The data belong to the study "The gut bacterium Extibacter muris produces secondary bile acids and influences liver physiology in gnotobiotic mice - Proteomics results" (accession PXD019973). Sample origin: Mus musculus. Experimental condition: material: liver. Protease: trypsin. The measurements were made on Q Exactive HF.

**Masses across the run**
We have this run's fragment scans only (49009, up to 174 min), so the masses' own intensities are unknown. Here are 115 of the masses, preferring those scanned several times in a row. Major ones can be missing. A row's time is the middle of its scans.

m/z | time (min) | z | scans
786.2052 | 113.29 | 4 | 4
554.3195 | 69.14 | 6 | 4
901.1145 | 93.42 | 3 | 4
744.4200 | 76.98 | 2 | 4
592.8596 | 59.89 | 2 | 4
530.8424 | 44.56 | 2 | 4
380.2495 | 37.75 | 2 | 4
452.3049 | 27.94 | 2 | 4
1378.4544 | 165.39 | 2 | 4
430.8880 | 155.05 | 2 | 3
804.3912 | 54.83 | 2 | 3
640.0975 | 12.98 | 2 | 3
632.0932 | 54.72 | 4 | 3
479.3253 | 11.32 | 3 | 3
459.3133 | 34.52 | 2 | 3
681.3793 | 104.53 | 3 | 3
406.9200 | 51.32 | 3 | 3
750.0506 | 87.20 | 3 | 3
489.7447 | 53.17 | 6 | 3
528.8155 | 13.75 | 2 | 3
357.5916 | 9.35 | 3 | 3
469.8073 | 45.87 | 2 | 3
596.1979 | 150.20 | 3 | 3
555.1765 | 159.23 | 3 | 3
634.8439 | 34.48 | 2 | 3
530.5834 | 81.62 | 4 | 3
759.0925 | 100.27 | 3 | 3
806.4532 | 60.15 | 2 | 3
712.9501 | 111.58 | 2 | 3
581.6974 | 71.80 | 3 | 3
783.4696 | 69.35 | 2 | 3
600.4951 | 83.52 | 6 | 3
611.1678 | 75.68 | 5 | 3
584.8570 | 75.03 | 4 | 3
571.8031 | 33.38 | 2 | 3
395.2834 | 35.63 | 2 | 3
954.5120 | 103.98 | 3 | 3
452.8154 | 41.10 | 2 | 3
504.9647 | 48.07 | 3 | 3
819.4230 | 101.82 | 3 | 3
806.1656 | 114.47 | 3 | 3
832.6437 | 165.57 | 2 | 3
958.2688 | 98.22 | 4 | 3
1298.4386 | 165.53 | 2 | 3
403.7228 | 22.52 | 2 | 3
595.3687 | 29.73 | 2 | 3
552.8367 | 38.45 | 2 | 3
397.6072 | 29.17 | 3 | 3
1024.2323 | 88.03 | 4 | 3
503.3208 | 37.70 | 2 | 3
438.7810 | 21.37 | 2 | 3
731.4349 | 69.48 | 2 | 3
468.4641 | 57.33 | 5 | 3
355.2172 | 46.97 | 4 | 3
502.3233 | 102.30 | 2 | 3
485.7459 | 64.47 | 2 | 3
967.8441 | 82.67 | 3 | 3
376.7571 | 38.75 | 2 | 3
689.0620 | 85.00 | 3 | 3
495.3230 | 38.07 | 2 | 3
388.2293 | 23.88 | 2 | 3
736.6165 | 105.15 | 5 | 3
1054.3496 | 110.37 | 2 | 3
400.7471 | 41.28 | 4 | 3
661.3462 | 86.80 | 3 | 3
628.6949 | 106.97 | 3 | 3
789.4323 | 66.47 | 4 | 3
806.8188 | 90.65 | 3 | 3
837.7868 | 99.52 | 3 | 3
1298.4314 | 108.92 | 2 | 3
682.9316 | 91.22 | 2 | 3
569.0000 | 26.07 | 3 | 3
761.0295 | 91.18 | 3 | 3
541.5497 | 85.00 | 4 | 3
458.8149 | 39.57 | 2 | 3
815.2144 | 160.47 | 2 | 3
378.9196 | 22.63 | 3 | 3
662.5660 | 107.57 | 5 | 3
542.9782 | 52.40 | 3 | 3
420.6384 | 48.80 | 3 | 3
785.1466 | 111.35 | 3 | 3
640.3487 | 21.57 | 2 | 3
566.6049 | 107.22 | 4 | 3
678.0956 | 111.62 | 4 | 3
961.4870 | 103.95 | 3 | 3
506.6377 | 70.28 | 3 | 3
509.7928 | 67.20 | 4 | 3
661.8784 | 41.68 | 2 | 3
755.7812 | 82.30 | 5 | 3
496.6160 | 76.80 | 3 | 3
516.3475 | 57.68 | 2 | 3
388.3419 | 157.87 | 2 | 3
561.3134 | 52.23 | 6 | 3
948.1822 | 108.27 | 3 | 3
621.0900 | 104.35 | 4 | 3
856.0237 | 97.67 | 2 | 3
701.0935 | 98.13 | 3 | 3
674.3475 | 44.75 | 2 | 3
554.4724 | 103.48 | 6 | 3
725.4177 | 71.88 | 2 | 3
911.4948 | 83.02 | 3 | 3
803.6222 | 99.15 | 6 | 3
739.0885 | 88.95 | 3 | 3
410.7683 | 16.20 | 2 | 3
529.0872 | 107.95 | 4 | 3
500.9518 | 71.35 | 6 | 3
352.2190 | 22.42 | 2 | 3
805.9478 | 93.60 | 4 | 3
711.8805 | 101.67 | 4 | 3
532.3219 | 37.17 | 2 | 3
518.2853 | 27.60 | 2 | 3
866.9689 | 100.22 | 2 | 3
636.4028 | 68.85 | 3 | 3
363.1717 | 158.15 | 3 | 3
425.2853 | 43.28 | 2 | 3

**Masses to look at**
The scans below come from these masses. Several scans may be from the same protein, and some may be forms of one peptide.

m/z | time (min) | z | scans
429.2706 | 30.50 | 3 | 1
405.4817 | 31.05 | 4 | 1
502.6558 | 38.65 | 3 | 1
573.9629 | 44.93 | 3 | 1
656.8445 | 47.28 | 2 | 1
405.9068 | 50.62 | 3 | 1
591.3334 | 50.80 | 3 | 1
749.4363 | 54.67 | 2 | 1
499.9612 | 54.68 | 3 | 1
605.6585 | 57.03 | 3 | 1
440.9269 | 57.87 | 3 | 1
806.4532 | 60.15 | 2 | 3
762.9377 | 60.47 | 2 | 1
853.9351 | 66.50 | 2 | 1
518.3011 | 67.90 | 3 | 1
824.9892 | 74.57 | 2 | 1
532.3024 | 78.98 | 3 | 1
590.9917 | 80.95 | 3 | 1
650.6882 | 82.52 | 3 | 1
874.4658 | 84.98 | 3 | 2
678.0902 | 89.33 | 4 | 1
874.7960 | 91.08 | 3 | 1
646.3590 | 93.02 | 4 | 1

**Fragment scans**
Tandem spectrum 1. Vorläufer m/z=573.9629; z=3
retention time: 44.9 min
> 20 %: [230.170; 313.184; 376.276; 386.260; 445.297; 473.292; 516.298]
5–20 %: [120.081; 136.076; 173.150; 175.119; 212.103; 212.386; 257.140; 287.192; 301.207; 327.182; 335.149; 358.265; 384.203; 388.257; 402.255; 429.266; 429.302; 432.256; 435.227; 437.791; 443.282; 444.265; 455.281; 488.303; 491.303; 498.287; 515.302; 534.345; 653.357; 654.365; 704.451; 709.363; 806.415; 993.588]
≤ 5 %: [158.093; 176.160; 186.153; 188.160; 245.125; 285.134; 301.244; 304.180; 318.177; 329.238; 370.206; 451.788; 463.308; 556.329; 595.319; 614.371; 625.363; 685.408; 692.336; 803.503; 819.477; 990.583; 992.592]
Labelled peaks: 175.119 -> y1 +R; 432.256 -> y4 +GLS; 595.319 -> y5 +Y; 709.363 -> y6 +N; 806.415 -> y7 +P; 301.207 -> b1 +(+229.16)-A; 429.266 -> b2 +Q; 516.298 -> b3 +S; 653.357 -> b4 +H; 327.182 -> b4^2; 384.203 -> b5^2 +N; 158.093 -> y1-NH3; 245.125 -> y2-NH3; 692.336 -> y6-NH3; 498.287 -> b3-H2O; 318.177 -> b4-H2O^2; 488.303 -> a3; 625.363 -> a4; 120.081 -> F immonium; 136.076 -> Y immonium; 230.170 -> whole tag
Candidate: (+229.16)-AQSHNFPNYGLSR (99%)

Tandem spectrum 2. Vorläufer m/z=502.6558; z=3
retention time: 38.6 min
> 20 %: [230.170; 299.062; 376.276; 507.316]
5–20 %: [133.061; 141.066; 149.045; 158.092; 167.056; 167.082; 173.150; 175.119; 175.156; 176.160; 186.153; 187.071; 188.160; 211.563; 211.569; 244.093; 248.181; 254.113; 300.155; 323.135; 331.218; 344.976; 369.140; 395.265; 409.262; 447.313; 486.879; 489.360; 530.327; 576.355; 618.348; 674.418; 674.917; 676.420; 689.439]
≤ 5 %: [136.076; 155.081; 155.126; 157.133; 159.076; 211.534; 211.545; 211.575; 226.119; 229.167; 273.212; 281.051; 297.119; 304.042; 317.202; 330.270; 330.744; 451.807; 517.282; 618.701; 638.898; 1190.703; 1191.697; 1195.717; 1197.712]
Labelled peaks: 376.276 -> y1 +K(+229.16); 447.313 -> y2 +A; 576.355 -> y3 +E; 689.439 -> y4 +I; 331.218 -> b1 +(+229.16)-T; 409.262 -> b3^2 +K(+229.16)E; 530.327 -> b5^2 +IE; 230.170 -> whole tag
Candidate: (+229.16)-TK(+229.16)EIEAK(+229.16) (99%)

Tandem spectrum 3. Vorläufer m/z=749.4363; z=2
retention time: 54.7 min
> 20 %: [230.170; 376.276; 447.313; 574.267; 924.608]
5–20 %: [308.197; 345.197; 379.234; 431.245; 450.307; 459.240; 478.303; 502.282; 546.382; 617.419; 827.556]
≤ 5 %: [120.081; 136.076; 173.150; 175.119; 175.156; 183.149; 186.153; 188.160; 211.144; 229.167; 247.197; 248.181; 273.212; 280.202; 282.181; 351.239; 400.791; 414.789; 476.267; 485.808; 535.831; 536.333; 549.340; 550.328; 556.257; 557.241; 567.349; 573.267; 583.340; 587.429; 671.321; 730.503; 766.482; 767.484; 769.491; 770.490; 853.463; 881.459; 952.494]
Labelled peaks: 376.276 -> y1 +K(+229.16); 447.313 -> y2 +A; 546.382 -> y3 +V; 617.419 -> y4 +A; 730.503 -> y5 +I; 827.556 -> y6 +P; 924.608 -> y7 +P; 345.197 -> b1 +(+229.16)-D; 459.240 -> b2 +N; 574.267 -> b3 +D; 671.321 -> b4 +P; 881.459 -> b6 +PI; 952.494 -> b7 +A; 556.257 -> b3-H2O; 557.241 -> b3-NH3; 431.245 -> a2; 853.463 -> a6; 183.149 -> internal PI-CO; 211.144 -> internal PI; 282.181 -> internal PIA; 308.197 -> internal PPI; 379.234 -> internal PPIA; 478.303 -> internal PPIAV; 549.340 -> internal PPIAVA; 230.170 -> whole tag
Candidate: (+229.16)-DNDPPIAVAK(+229.16) (99%)

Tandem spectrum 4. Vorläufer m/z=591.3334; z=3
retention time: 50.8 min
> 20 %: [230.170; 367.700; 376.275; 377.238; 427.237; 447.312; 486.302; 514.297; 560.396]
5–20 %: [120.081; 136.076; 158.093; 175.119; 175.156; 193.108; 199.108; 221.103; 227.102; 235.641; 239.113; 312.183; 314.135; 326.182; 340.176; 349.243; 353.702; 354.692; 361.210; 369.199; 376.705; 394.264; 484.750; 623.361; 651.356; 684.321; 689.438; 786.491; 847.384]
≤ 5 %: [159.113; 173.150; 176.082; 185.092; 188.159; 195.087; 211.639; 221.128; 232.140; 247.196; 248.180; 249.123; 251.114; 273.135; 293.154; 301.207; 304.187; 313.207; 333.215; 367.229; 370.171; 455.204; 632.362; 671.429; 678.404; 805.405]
Labelled peaks: 376.275 -> y1 +K(+229.16); 447.312 -> y2 +A; 560.396 -> y3 +I; 689.438 -> y4 +E; 786.491 -> y5 +P; 377.238 -> b1 +(+229.16)-F; 514.297 -> b2 +H; 651.356 -> b3 +H; 326.182 -> b3^2; 376.705 -> b4^2 +T; 671.429 -> y4-H2O; 367.700 -> b4-H2O^2; 484.750 -> b6-H2O^2; 349.243 -> a1; 486.302 -> a2; 623.361 -> a3; 185.092 -> internal SP; 199.108 -> internal PE-CO; 221.103 -> internal HT-H2O; 221.128 -> internal TF-CO; 227.102 -> internal PE; 239.113 -> internal HT; 249.123 -> internal TF; 314.135 -> internal SPE; 120.081 -> F immonium; 230.170 -> whole tag
Candidate: (+229.16)-FHHTFSPEIAK(+229.16) (99%)

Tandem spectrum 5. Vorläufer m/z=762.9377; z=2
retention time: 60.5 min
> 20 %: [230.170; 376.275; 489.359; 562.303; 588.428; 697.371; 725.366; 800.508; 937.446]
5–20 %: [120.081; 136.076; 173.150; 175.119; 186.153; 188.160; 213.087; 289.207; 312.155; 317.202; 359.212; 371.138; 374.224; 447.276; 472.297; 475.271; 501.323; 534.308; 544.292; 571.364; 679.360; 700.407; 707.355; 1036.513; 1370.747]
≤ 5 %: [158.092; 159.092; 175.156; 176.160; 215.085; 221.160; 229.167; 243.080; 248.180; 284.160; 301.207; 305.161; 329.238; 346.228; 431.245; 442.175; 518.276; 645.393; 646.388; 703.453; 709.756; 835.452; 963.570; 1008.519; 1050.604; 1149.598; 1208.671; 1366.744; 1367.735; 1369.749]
Labelled peaks: 376.275 -> y1 +K(+229.16); 489.359 -> y2 +L; 588.428 -> y3 +V; 703.453 -> y4 +D; 800.508 -> y5 +P; 963.570 -> y6 +Y; 1050.604 -> y7 +S; 1208.671 -> y9 +GT; 317.202 -> b1 +(+229.16)-S; 374.224 -> b2 +G; 475.271 -> b3 +T; 562.303 -> b4 +S; 725.366 -> b5 +Y; 937.446 -> b7 +PD; 1036.513 -> b8 +V; 1149.598 -> b9 +L; 544.292 -> b4-H2O; 707.355 -> b5-H2O; 289.207 -> a1; 346.228 -> a2; 447.276 -> a3; 534.308 -> a4; 697.371 -> a5; 1008.519 -> a8; 213.087 -> internal PD; 312.155 -> internal PDV; 136.076 -> Y immonium; 230.170 -> whole tag
Candidate: (+229.16)-SGTSYPDVLK(+229.16) (99%)

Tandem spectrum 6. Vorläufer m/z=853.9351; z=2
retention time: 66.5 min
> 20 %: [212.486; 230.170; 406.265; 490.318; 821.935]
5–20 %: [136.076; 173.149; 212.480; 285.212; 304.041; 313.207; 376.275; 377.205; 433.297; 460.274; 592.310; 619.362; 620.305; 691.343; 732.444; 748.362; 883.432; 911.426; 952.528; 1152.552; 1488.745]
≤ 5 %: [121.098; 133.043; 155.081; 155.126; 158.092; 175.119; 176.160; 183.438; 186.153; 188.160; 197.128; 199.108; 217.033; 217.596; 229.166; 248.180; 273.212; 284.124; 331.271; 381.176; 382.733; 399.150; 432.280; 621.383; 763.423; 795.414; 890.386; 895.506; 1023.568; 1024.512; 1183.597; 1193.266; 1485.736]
Labelled peaks: 376.275 -> y1 +K(+229.16); 433.297 -> y2 +G; 490.318 -> y3 +G; 619.362 -> y4 +E; 732.444 -> y5 +L; 895.506 -> y6 +Y; 952.528 -> y7 +G; 1023.568 -> y8 +A; 1183.597 -> y9 +C(+57.02); 377.205 -> b1 +(+229.16)-M(+15.99); 460.274 -> b2-CH4SO; 620.305 -> b3-CH4SO; 691.343 -> b4-CH4SO; 748.362 -> b5-CH4SO; 911.426 -> b6-CH4SO; 1024.512 -> b7-CH4SO; 821.935 -> parent-CH4SO^2; 133.043 -> C(cam) immonium; 136.076 -> Y immonium; 230.170 -> whole tag
Candidate: (+229.16)-M(+15.99)FC(+57.02)AGYLEGGK(+229.16) (99%)

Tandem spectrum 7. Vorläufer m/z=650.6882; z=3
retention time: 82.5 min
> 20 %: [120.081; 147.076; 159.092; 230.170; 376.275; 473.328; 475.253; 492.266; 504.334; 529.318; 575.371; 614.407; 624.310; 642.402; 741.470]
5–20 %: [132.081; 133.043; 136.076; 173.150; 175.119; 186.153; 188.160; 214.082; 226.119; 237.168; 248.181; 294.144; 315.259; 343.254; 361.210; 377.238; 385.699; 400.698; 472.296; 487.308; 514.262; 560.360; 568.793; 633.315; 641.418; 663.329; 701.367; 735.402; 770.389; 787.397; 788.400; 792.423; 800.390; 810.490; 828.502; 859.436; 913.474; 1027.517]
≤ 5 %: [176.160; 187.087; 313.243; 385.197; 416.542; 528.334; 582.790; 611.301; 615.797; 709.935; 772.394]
Labelled peaks: 376.275 -> y1 +K(+229.16); 504.334 -> y2 +Q; 575.371 -> y3 +A; 735.402 -> y4 +C(+57.02); 792.423 -> y5 +G; 343.254 -> b1 +(+229.16)-L; 472.296 -> b2 +Q(+0.98); 529.318 -> b3 +G; 642.402 -> b4 +I; 741.470 -> b5 +V; 828.502 -> b6 +S; 487.308 -> y2-NH3; 810.490 -> b6-H2O; 315.259 -> a1; 614.407 -> a4; 133.043 -> C(cam) immonium; 159.092 -> W immonium; 230.170 -> whole tag
Candidate: (+229.16)-LQ(+0.98)GIVSWGSGC(+57.02)AQK(+229.16) (99%)

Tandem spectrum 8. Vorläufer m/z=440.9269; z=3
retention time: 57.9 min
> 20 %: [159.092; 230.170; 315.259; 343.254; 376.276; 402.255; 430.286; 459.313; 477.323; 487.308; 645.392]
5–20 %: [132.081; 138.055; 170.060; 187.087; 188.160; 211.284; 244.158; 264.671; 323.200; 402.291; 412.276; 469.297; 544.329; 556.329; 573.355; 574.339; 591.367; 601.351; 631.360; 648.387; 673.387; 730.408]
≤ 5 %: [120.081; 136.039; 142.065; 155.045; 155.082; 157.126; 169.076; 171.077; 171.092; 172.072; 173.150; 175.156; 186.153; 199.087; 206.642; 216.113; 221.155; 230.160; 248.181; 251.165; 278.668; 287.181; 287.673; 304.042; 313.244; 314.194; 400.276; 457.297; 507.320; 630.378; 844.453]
Labelled peaks: 376.276 -> y1 +K(+229.16); 477.323 -> y2 +T; 591.367 -> y3 +N; 648.387 -> y4 +G; 343.254 -> b1 +(+229.16)-I; 430.286 -> b2 +S; 487.308 -> b3 +G; 673.387 -> b4 +W; 730.408 -> b5 +G; 844.453 -> b6 +N; 230.160 -> y2-H2O^2; 573.355 -> y3-H2O; 574.339 -> y3-NH3; 287.181 -> y3-H2O^2; 287.673 -> y3-NH3^2; 630.378 -> y4-H2O; 631.360 -> y4-NH3; 412.276 -> b2-H2O; 469.297 -> b3-H2O; 315.259 -> a1; 402.291 -> a2; 459.313 -> a3; 645.392 -> a4; 172.072 -> internal GN; 159.092 -> W immonium; 230.170 -> whole tag
Candidate: (+229.16)-ISGWGNTK(+229.16) (99%)

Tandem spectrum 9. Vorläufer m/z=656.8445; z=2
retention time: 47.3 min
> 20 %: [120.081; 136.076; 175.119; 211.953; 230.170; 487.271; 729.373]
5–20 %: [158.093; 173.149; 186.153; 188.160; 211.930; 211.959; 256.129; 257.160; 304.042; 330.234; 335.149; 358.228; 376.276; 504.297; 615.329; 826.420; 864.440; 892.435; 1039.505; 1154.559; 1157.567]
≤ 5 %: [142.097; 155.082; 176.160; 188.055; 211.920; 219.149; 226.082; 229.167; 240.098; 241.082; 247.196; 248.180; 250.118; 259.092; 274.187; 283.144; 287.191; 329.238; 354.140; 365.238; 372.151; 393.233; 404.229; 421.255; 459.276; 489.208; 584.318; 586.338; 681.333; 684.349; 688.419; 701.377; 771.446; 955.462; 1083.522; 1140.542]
Labelled peaks: 175.119 -> y1 +R; 274.187 -> y2 +V; 421.255 -> y3 +F; 584.318 -> y4 +Y; 826.420 -> y6 +QN; 955.462 -> y7 +E; 358.228 -> b1 +(+229.16)-Q; 487.271 -> b2 +E; 615.329 -> b3 +Q; 729.373 -> b4 +N; 892.435 -> b5 +Y; 1039.505 -> b6 +F; 158.093 -> y1-NH3; 257.160 -> y2-NH3; 404.229 -> y3-NH3; 681.333 -> y5-NH3; 330.234 -> a1; 459.276 -> a2; 701.377 -> a4; 864.440 -> a5; 354.140 -> internal EQN-H2O; 372.151 -> internal EQN; 120.081 -> F immonium; 136.076 -> Y immonium; 230.170 -> whole tag
Candidate: (+229.16)-QEQNYFVR (99%)

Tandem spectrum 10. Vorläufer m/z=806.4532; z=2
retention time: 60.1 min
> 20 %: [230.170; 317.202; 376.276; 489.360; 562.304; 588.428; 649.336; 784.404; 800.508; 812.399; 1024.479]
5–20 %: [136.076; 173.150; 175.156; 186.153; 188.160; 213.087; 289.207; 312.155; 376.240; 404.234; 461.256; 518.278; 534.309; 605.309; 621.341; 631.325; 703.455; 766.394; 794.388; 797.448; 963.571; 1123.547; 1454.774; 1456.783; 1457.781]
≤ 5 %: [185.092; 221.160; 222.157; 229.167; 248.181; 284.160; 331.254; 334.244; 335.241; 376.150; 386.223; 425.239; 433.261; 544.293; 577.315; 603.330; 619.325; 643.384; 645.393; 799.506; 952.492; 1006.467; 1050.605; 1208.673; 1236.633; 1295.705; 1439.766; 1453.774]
Against scan 5, this peptide measures about 87.03 Da heavier. Shared peaks include that scan's y1, y2, y3, y4, y5, y6, y7 and y9. Moved by the same mass: scan 5's b2 to 461.256 (b3 here), b3 to 562.304 (b4 here), b4 to 649.336 (b5 here), b5 to 812.399 (b6 here), b7 to 1024.479 (b8 here).
Labelled peaks: 376.276 -> y1 +K(+229.16); 489.360 -> y2 +L; 588.428 -> y3 +V; 703.455 -> y4 +D; 800.508 -> y5 +P; 963.571 -> y6 +Y; 1050.605 -> y7 +S; 1208.673 -> y9 +GT; 1295.705 -> y10 +S; 317.202 -> b1 +(+229.16)-S; 404.234 -> b2 +S; 461.256 -> b3 +G; 562.304 -> b4 +T; 649.336 -> b5 +S; 812.399 -> b6 +Y; 1024.479 -> b8 +PD; 1123.547 -> b9 +V; 1236.633 -> b10 +L; 386.223 -> b2-H2O; 544.293 -> b4-H2O; 631.325 -> b5-H2O; 794.388 -> b6-H2O; 1006.467 -> b8-H2O; 289.207 -> a1; 376.240 -> a2; 433.261 -> a3; 534.309 -> a4; 621.341 -> a5; 784.404 -> a6; 797.448 -> parent-H2O^2; 185.092 -> internal PD-CO; 213.087 -> internal PD; 312.155 -> internal PDV; 376.150 -> internal YPD; 425.239 -> internal PDVL; 136.076 -> Y immonium; 230.170 -> whole tag
Candidate: (+229.16)-SSGTSYPDVLK(+229.16) (99%)

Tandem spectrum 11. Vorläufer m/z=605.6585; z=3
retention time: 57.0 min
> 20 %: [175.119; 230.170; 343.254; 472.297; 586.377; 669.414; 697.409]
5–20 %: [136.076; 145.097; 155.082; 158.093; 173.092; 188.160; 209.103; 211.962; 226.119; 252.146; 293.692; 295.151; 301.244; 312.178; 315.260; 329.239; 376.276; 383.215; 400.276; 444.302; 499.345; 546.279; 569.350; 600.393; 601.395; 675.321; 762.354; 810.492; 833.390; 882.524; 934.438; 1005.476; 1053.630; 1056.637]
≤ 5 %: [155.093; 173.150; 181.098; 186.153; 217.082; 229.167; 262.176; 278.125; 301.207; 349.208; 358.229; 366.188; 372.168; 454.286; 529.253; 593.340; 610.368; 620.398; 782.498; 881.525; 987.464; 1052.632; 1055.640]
Labelled peaks: 175.119 -> y1 +R; 312.178 -> y2 +H; 383.215 -> y3 +A; 546.279 -> y4 +Y; 675.321 -> y5 +E; 762.354 -> y6 +S; 833.390 -> y7 +A; 934.438 -> y8 +T; 1005.476 -> y9 +A; 343.254 -> b1 +(+229.16)-L; 472.297 -> b2 +E; 569.350 -> b3 +P; 697.409 -> b4 +Q; 810.492 -> b5 +I; 881.525 -> b6 +A; 158.093 -> y1-NH3; 295.151 -> y2-NH3; 366.188 -> y3-NH3; 529.253 -> y4-NH3; 987.464 -> y9-H2O; 454.286 -> b2-H2O; 315.260 -> a1; 444.302 -> a2; 669.414 -> a4; 782.498 -> a5; 145.097 -> internal AT-CO; 155.082 -> internal AT-H2O; 173.092 -> internal AT; 209.103 -> internal AH; 217.082 -> internal SE; 226.119 -> internal PQ; 372.168 -> internal YAH; 136.076 -> Y immonium; 230.170 -> whole tag
Candidate: (+229.16)-LEPQIATASEYAHR (99%)

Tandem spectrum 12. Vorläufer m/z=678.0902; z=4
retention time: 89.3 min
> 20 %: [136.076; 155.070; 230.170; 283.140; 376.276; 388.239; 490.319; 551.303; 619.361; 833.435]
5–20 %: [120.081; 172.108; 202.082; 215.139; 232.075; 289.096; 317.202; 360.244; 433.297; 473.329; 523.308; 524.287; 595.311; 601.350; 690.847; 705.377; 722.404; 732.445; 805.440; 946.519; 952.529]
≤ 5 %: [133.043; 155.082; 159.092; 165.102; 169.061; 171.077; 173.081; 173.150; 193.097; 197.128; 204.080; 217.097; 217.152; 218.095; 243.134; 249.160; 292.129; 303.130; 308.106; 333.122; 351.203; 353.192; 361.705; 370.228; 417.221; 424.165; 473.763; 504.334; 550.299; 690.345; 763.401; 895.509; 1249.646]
Against scan 6, the neutral mass is about 1002.48 Da heavier. Recurring here: that scan's y1, y2, y3, y4, y5, y6 and y7.
Labelled peaks: 376.276 -> y1 +K(+229.16); 433.297 -> y2 +G; 217.152 -> y2^2; 490.319 -> y3 +G; 619.361 -> y4 +E; 732.445 -> y5 +L; 895.509 -> y6 +Y; 952.529 -> y7 +G; 317.202 -> b1 +(+229.16)-S; 388.239 -> b2 +A; 551.303 -> b3 +Y; 705.377 -> b5 +PG; 833.435 -> b6 +Q; 946.519 -> b7 +I; 601.350 -> y4-H2O; 370.228 -> b2-H2O; 360.244 -> a2; 523.308 -> a3; 805.440 -> a6; 155.082 -> internal PG; 197.128 -> internal IT-H2O; 202.082 -> internal SN; 204.080 -> internal C(+57.02)A-CO; 215.139 -> internal IT; 232.075 -> internal C(+57.02)A; 243.134 -> internal LE; 283.140 -> internal PGQ; 289.096 -> internal C(+57.02)AG; 292.129 -> internal AGY; 303.130 -> internal TSN; 308.106 -> internal FC(+57.02); 333.122 -> internal SNM; 120.081 -> F immonium; 133.043 -> C(cam) immonium; 136.076 -> Y immonium; 230.170 -> whole tag
Candidate: (+229.16)-SAYPGQITSNMFC(+57.02)AGYLEGGK(+229.16) (99%)

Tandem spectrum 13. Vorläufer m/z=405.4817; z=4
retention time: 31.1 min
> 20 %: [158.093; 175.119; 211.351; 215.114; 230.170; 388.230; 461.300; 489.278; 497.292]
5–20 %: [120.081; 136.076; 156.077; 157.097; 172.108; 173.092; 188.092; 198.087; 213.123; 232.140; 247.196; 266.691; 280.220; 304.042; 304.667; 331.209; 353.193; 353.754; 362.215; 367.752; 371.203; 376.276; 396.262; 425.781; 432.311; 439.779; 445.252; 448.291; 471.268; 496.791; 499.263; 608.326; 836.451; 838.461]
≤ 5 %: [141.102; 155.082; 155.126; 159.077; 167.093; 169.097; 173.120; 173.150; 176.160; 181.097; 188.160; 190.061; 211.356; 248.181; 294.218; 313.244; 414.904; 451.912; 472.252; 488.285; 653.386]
Labelled peaks: 175.119 -> y1 +R; 232.140 -> y2 +G; 331.209 -> y3 +V; 388.230 -> y4 +G; 489.278 -> y5 +T; 294.218 -> b1^2 +(+229.16)-K(+229.16); 367.752 -> b2^2 +F; 396.262 -> b3^2 +G; 439.779 -> b4^2 +S; 497.292 -> b5^2 +D; 158.093 -> y1-NH3; 215.114 -> y2-NH3; 371.203 -> y4-NH3; 471.268 -> y5-H2O; 472.252 -> y5-NH3; 608.326 -> y6-H2O; 304.667 -> y6-H2O^2; 488.285 -> b5-H2O^2; 157.097 -> internal GV; 159.077 -> internal TG; 120.081 -> F immonium; 230.170 -> whole tag
Candidate: (+229.16)-K(+229.16)FGSDHTGVGR (99%)

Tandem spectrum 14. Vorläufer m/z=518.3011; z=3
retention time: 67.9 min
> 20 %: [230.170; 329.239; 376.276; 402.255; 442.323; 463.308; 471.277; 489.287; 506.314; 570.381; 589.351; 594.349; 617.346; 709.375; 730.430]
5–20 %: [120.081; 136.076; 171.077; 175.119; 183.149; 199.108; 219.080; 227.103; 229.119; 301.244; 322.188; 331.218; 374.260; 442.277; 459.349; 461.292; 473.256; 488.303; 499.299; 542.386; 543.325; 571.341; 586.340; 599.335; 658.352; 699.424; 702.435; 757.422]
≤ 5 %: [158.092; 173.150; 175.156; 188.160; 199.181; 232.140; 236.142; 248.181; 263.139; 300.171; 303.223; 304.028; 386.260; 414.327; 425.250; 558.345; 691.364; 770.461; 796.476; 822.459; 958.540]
Labelled peaks: 175.119 -> y1 +R; 232.140 -> y2 +G; 442.277 -> y4 +PL; 543.325 -> y5 +T; 658.352 -> y6 +D; 757.422 -> y7 +V; 329.239 -> b1 +(+229.16)-V; 442.323 -> b2 +I; 570.381 -> b3 +Q; 796.476 -> b5 +PE; 158.092 -> y1-NH3; 425.250 -> y4-NH3; 301.244 -> a1; 414.327 -> a2; 542.386 -> a3; 230.170 -> whole tag
Candidate: (+229.16)-VIQPEVDTPLGR (99%)

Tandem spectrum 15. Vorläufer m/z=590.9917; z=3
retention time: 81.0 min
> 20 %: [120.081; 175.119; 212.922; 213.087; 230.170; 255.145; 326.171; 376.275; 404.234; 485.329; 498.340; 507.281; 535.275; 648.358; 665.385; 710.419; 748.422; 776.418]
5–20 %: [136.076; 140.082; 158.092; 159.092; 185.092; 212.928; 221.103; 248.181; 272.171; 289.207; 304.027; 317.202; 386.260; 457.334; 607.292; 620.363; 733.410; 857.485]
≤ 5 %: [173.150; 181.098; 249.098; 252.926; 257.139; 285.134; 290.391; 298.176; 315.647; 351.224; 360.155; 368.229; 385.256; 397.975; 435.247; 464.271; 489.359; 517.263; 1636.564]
Labelled peaks: 175.119 -> y1 +R; 272.171 -> y2 +P; 385.256 -> y3 +L; 498.340 -> y4 +I; 710.419 -> y6 +PD; 857.485 -> y7 +F; 317.202 -> b1 +(+229.16)-S; 404.234 -> b2 +S; 535.275 -> b3 +M; 648.358 -> b4 +L; 776.418 -> b5 +Q; 158.092 -> y1-NH3; 255.145 -> y2-NH3; 368.229 -> y3-NH3; 517.263 -> b3-H2O; 289.207 -> a1; 507.281 -> a3; 620.363 -> a4; 748.422 -> a5; 185.092 -> internal PD-CO; 213.087 -> internal PD; 257.139 -> internal HF-CO; 285.134 -> internal HF; 326.171 -> internal PDI; 360.155 -> internal FPD; 120.081 -> F immonium; 230.170 -> whole tag
Candidate: (+229.16)-SSMLQHFPDILPR with an M+1 precursor (99%)

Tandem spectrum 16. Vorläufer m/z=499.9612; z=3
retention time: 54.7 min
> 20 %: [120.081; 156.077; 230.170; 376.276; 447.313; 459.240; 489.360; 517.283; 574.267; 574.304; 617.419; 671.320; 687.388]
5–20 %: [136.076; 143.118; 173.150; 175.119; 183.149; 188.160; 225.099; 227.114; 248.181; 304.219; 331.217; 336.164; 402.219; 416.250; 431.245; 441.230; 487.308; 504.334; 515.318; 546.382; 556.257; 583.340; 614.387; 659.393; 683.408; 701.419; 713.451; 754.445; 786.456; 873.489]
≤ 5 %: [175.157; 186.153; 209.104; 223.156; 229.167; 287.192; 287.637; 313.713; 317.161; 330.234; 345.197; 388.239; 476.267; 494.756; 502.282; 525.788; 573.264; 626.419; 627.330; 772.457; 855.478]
The same neutral mass as scan 3, at another charge and at about the same time. Shared peaks include that scan's b1, b2, b3, b4, y1, y2, y3 and y4.
Labelled peaks: 376.276 -> y1 +K(+229.16); 447.313 -> y2 +A; 546.382 -> y3 +V; 617.419 -> y4 +A; 345.197 -> b1 +(+229.16)-D; 459.240 -> b2 +N; 574.267 -> b3 +D; 671.320 -> b4 +P; 441.230 -> b2-H2O; 556.257 -> b3-H2O; 431.245 -> a2; 230.170 -> whole tag
Candidate: (+229.16)-DNDPPIAVAK(+229.16) (99%)
Likely co-fragmented peptide: (+229.16)-TADGIVSHLK(+229.16)/3 at m/z 500.31, with 489.360 -> y2; 517.283 -> b3; 574.304 -> b4; 626.419 -> y3; 687.388 -> b5; 713.451 -> y4; 786.456 -> b6; 873.489 -> b7

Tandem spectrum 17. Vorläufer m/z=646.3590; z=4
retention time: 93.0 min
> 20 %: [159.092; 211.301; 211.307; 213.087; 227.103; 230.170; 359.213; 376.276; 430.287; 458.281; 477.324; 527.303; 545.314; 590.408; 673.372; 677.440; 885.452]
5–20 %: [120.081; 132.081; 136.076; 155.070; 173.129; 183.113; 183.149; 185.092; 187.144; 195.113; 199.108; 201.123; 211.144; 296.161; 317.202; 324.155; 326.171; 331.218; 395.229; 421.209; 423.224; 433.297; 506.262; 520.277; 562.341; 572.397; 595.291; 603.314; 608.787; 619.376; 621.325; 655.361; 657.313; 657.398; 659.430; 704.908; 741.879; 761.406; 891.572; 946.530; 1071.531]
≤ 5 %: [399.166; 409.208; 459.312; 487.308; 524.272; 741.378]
Labelled peaks: 376.276 -> y1 +K(+229.16); 477.324 -> y2 +T; 590.408 -> y3 +L; 677.440 -> y4 +S; 891.572 -> y6 +TL; 657.398 -> y10^2; 359.213 -> b1 +(+229.16)-E; 458.281 -> b2 +V; 545.314 -> b3 +S; 673.372 -> b4 +Q; 885.452 -> b6 +PD; 1071.531 -> b7 +W; 459.312 -> y2-H2O; 572.397 -> y3-H2O; 659.430 -> y4-H2O; 487.308 -> y7-NH3^2; 946.530 -> y15-H2O^2; 527.303 -> b3-H2O; 655.361 -> b4-H2O; 331.218 -> a1; 430.287 -> a2; 173.129 -> internal VT-CO; 183.113 -> internal VT-H2O; 185.092 -> internal PD-CO; 195.113 -> internal PP; 199.108 -> internal TP; 201.123 -> internal VT; 213.087 -> internal PD; 227.103 -> internal PE; 296.161 -> internal TPP; 324.155 -> internal PPE; 326.171 -> internal PEV; 399.166 -> internal PDW; 421.209 -> internal PPPE; 423.224 -> internal PPEV; 520.277 -> internal PPPEV; 524.272 -> internal PPEVT; 621.325 -> internal PPPEVT; 159.092 -> W immonium; 230.170 -> whole tag
Candidate: (+229.16)-EVSQPDWTPPPEVTLSLTK(+229.16) (99%)

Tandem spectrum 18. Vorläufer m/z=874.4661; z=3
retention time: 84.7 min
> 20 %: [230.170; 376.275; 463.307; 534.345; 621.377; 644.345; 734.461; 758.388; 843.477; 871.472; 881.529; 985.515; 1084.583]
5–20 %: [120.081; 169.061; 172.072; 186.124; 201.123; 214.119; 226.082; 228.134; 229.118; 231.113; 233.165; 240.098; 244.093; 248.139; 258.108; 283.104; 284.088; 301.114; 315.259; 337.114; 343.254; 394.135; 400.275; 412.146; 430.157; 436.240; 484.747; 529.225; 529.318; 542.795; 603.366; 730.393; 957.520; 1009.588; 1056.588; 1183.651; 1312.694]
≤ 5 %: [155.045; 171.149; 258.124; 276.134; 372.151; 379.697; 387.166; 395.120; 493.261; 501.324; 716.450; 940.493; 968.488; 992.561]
Labelled peaks: 376.275 -> y1 +K(+229.16); 463.307 -> y2 +S; 534.345 -> y3 +A; 621.377 -> y4 +S; 734.461 -> y5 +I; 881.529 -> y6 +F; 1009.588 -> y7 +Q; 343.254 -> b1 +(+229.16)-L; 400.275 -> b2 +G; 529.318 -> b3 +E; 644.345 -> b4 +D; 758.388 -> b5 +N; 871.472 -> b6 +I; 985.515 -> b7 +N; 1084.583 -> b8 +V; 1183.651 -> b9 +V; 1312.694 -> b10 +E; 603.366 -> y4-H2O; 716.450 -> y5-H2O; 992.561 -> y7-NH3; 968.488 -> b7-NH3; 315.259 -> a1; 501.324 -> a3; 730.393 -> a5; 843.477 -> a6; 957.520 -> a7; 1056.588 -> a8; 172.072 -> internal GN; 186.124 -> internal NV-CO; 201.123 -> internal IS; 214.119 -> internal NV; 226.082 -> internal NE-H2O; 228.134 -> internal NI; 229.118 -> internal VE; 240.098 -> internal EQ-H2O; 244.093 -> internal NE; 248.139 -> internal QF-CO; 258.108 -> internal EQ; 276.134 -> internal QF; 283.104 -> internal EGN-H2O; 301.114 -> internal EGN; 372.151 -> internal NEQ; 430.157 -> internal EGNE; 120.081 -> F immonium; 230.170 -> whole tag
Candidate: (+229.16)-LGEDNINVVEGNEQFISASK(+229.16) (99%)

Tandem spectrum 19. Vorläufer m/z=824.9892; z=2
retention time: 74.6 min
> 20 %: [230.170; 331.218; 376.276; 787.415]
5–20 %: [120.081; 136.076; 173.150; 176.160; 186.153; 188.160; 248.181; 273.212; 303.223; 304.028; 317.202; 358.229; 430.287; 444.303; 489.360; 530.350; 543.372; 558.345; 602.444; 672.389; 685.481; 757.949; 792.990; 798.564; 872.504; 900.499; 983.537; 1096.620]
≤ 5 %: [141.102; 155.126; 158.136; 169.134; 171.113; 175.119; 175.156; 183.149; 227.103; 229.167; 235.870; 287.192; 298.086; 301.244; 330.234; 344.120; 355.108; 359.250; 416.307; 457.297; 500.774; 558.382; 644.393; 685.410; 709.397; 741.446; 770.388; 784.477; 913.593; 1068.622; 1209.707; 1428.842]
Labelled peaks: 376.276 -> y1 +K(+229.16); 489.360 -> y2 +I; 602.444 -> y3 +L; 331.218 -> b1 +(+229.16)-T; 444.303 -> b2 +L; 558.345 -> b3 +N; 672.389 -> b4 +N; 787.415 -> b5 +D; 900.499 -> b6 +I; 359.250 -> y1-NH3; 685.481 -> y4-CH4SO; 798.564 -> y5-CH4SO; 913.593 -> y6-CH4SO; 770.388 -> b5-NH3; 983.537 -> b7-CH4SO; 1096.620 -> b8-CH4SO; 1209.707 -> b9-CH4SO; 303.223 -> a1; 416.307 -> a2; 530.350 -> a3; 644.393 -> a4; 872.504 -> a6; 792.990 -> parent-CH4SO^2; 344.120 -> internal NND; 230.170 -> whole tag
Candidate: (+229.16)-TLNNDIM(+15.99)LIK(+229.16) (99%)

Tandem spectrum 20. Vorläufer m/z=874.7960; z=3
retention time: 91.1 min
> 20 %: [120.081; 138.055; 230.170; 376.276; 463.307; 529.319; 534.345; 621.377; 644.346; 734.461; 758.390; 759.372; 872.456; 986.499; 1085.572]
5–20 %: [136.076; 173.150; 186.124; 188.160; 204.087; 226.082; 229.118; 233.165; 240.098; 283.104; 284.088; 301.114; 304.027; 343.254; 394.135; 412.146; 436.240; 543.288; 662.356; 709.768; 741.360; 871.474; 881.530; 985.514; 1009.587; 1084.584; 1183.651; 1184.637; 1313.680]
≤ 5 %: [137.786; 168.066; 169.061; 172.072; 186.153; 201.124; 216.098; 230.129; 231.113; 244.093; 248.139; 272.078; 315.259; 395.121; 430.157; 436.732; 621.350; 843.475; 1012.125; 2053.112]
Compared with scan 18, this peptide measures about 0.99 Da heavier. The peaks in common include that scan's b4, y1, y2, y3, y4, y5, y6 and y7. Moved by the same mass: that scan's b5 to 759.372, b6 to 872.456, b7 to 986.499, b8 to 1085.572, b9 to 1184.637.
Labelled peaks: 376.276 -> y1 +K(+229.16); 463.307 -> y2 +S; 534.345 -> y3 +A; 621.377 -> y4 +S; 734.461 -> y5 +I; 881.530 -> y6 +F; 1009.587 -> y7 +Q; 343.254 -> b1 +(+229.16)-L; 529.319 -> b3 +GE; 644.346 -> b4 +D; 759.372 -> b5 +N(+0.98); 872.456 -> b6 +I; 986.499 -> b7 +N; 1085.572 -> b8 +V; 1184.637 -> b9 +V; 1313.680 -> b10 +E; 741.360 -> b5-H2O; 315.259 -> a1; 172.072 -> internal GN; 201.124 -> internal IS; 216.098 -> internal NE-CO; 226.082 -> internal NE-H2O; 229.118 -> internal N(+0.98)I; 244.093 -> internal NE; 283.104 -> internal EGN-H2O; 301.114 -> internal EGN; 430.157 -> internal EGNE; 120.081 -> F immonium; 230.170 -> whole tag
Candidate: (+229.16)-LGEDN(+0.98)INVVEGNEQFISASK(+229.16) (60%) or (+229.16)-LGEDNIN(+0.98)VVEGNEQFISASK(+229.16) (40%)

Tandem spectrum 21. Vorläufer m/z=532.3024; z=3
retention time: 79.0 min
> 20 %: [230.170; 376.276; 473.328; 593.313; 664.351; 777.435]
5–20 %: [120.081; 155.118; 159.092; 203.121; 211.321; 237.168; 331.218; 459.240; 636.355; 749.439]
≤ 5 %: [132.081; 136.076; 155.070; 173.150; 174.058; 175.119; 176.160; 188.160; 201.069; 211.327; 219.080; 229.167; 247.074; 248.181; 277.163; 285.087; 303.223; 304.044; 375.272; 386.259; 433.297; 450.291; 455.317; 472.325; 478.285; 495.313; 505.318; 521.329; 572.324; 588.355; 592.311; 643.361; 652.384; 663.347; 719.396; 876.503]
Labelled peaks: 376.276 -> y1 +K(+229.16); 473.328 -> y2 +P; 237.168 -> y2^2; 588.355 -> y3 +D; 719.396 -> y4 +M; 331.218 -> b1 +(+229.16)-T; 478.285 -> b2 +F; 593.313 -> b3 +D; 664.351 -> b4 +A; 777.435 -> b5 +I; 876.503 -> b6 +V; 455.317 -> y2-H2O; 303.223 -> a1; 450.291 -> a2; 636.355 -> a4; 749.439 -> a5; 219.080 -> internal MD-CO; 247.074 -> internal MD; 120.081 -> F immonium; 230.170 -> whole tag
Candidate: (+229.16)-TFDAIVMDPK(+229.16) (99%)

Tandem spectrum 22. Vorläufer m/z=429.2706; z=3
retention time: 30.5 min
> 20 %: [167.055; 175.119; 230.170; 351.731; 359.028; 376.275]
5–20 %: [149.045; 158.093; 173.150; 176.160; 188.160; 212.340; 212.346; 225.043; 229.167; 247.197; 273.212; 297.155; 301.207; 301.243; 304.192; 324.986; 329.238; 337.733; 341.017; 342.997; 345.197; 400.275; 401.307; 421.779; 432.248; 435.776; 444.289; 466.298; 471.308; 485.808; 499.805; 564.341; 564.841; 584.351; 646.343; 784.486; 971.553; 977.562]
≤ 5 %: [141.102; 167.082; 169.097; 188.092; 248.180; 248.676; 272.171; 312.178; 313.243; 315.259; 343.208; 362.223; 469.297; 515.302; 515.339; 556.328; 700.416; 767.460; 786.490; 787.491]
Labelled peaks: 175.119 -> y1 +R; 584.351 -> y5; 471.308 -> y6^2 +K(+229.16); 345.197 -> b1 +(+229.16)-D; 351.731 -> b2^2 +K(+229.16); 435.776 -> b4^2 +PA; 499.805 -> b5^2 +Q; 158.093 -> y1-NH3; 297.155 -> internal PAQ; 230.170 -> whole tag
Candidate: (+229.16)-DK(+229.16)PAQIR (99%)

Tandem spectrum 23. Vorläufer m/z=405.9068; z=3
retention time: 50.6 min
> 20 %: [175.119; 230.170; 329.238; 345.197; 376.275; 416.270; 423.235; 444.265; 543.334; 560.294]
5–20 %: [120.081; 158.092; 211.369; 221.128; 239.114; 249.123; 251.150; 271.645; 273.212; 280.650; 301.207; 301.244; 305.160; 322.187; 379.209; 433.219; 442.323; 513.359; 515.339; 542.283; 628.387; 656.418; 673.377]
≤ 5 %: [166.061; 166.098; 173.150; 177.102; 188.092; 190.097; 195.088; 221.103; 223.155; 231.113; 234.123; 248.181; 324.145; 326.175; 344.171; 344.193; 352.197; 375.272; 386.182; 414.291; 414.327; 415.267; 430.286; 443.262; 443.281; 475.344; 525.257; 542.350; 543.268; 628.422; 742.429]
Labelled peaks: 175.119 -> y1 +R; 322.187 -> y2 +F; 423.235 -> y3 +T; 560.294 -> y4 +H; 280.650 -> y4^2; 673.377 -> y5 +L; 345.197 -> b1 +(+229.16)-D; 444.265 -> b2 +V; 543.334 -> b3 +V; 656.418 -> b4 +L; 158.092 -> y1-NH3; 305.160 -> y2-NH3; 542.283 -> y4-H2O; 543.268 -> y4-NH3; 271.645 -> y4-H2O^2; 416.270 -> a2; 515.339 -> a3; 628.422 -> a4; 221.103 -> internal HT-H2O; 221.128 -> internal TF-CO; 223.155 -> internal LH-CO; 231.113 -> internal TF-H2O; 239.114 -> internal HT; 249.123 -> internal TF; 251.150 -> internal LH; 352.197 -> internal LHT; 386.182 -> internal HTF; 120.081 -> F immonium; 230.170 -> whole tag
Candidate: (+229.16)-DVVLHTFR (99%)

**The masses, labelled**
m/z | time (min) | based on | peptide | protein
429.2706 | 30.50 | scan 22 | (+229.16)-DK(+229.16)PAQIR | Cct4
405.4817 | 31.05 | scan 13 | (+229.16)-K(+229.16)FGSDHTGVGR | Shfl
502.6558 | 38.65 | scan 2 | (+229.16)-TK(+229.16)EIEAK(+229.16) | Hspa4
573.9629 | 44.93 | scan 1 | (+229.16)-AQSHNFPNYGLSR | Hdhd3
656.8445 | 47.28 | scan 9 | (+229.16)-QEQNYFVR | Plin3
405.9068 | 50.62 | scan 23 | (+229.16)-DVVLHTFR | Hdhd3
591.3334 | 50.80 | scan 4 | (+229.16)-FHHTFSPEIAK(+229.16) | Pdia4
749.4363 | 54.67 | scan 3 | (+229.16)-DNDPPIAVAK(+229.16) | Pdia4
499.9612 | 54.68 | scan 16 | (+229.16)-DNDPPIAVAK(+229.16) | Pdia4
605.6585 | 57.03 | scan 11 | (+229.16)-LEPQIATASEYAHR | Plin3
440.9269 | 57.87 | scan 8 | (+229.16)-ISGWGNTK(+229.16) | PRSS1 of Bos taurus, a contaminant
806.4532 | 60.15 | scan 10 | (+229.16)-SSGTSYPDVLK(+229.16) | PRSS1 of Bos taurus, a contaminant
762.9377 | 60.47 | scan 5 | (+229.16)-SGTSYPDVLK(+229.16) | PRSS1 of Bos taurus, a contaminant
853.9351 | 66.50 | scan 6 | (+229.16)-M(+15.99)FC(+57.02)AGYLEGGK(+229.16) | PRSS1 of Bos taurus, a contaminant
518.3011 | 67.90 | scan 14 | (+229.16)-VIQPEVDTPLGR | Ces3b
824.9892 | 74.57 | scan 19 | (+229.16)-TLNNDIM(+15.99)LIK(+229.16) | PRSS1 of Bos taurus (or a close relative), a contaminant
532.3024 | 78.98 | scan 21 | (+229.16)-TFDAIVMDPK(+229.16) | Pdia4
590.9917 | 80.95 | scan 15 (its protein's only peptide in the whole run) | (+229.16)-SSMLQHFPDILPR with an M+1 precursor | Ttpa (rests on one peptide)
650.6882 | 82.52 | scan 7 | (+229.16)-LQ(+0.98)GIVSWGSGC(+57.02)AQK(+229.16) | PRSS1 of Bos taurus, a contaminant
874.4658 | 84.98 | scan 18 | (+229.16)-LGEDNINVVEGNEQFISASK(+229.16) | PRSS1 of Bos taurus, a contaminant
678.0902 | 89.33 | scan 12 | (+229.16)-SAYPGQITSNMFC(+57.02)AGYLEGGK(+229.16) | PRSS1 of Bos taurus, a contaminant
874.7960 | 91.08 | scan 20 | (+229.16)-LGEDN(+0.98)INVVEGNEQFISASK(+229.16) (site uncertain) | PRSS1 of Bos taurus, a contaminant
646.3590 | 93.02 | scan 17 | (+229.16)-EVSQPDWTPPPEVTLSLTK(+229.16) | Pdia4

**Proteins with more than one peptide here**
- Scans 1 and 23: 2 peptides of Haloacid dehalogenase-like hydrolase domain-containing protein 3 (Hdhd3, Q9CYW4). These scans cover residues 55-67 and 77-84 of its 251 residues.
- Scans 3, 4, 16, 17 and 21: 4 peptides of Protein disulfide-isomerase A4 (Pdia4, P08003). These scans cover residues 103-112, 159-177, 329-339 and 527-536 of its 638 residues.
- Scans 5, 6, 7, 8, 10, 12, 18, 19 and 20: 8 peptides of Serine protease 1 (PRSS1, P00760, Bos taurus), a common contaminant. These scans cover residues 73-92, 103-112, 141-159, 173-193 and 210-223 of its 246 residues. 1 of the peptides could also come from a close relative.
- Scans 9 and 11: 2 peptides of Perilipin-3 (Plin3, Q9DBG5). These scans cover residues 85-98 and 235-242 of its 437 residues.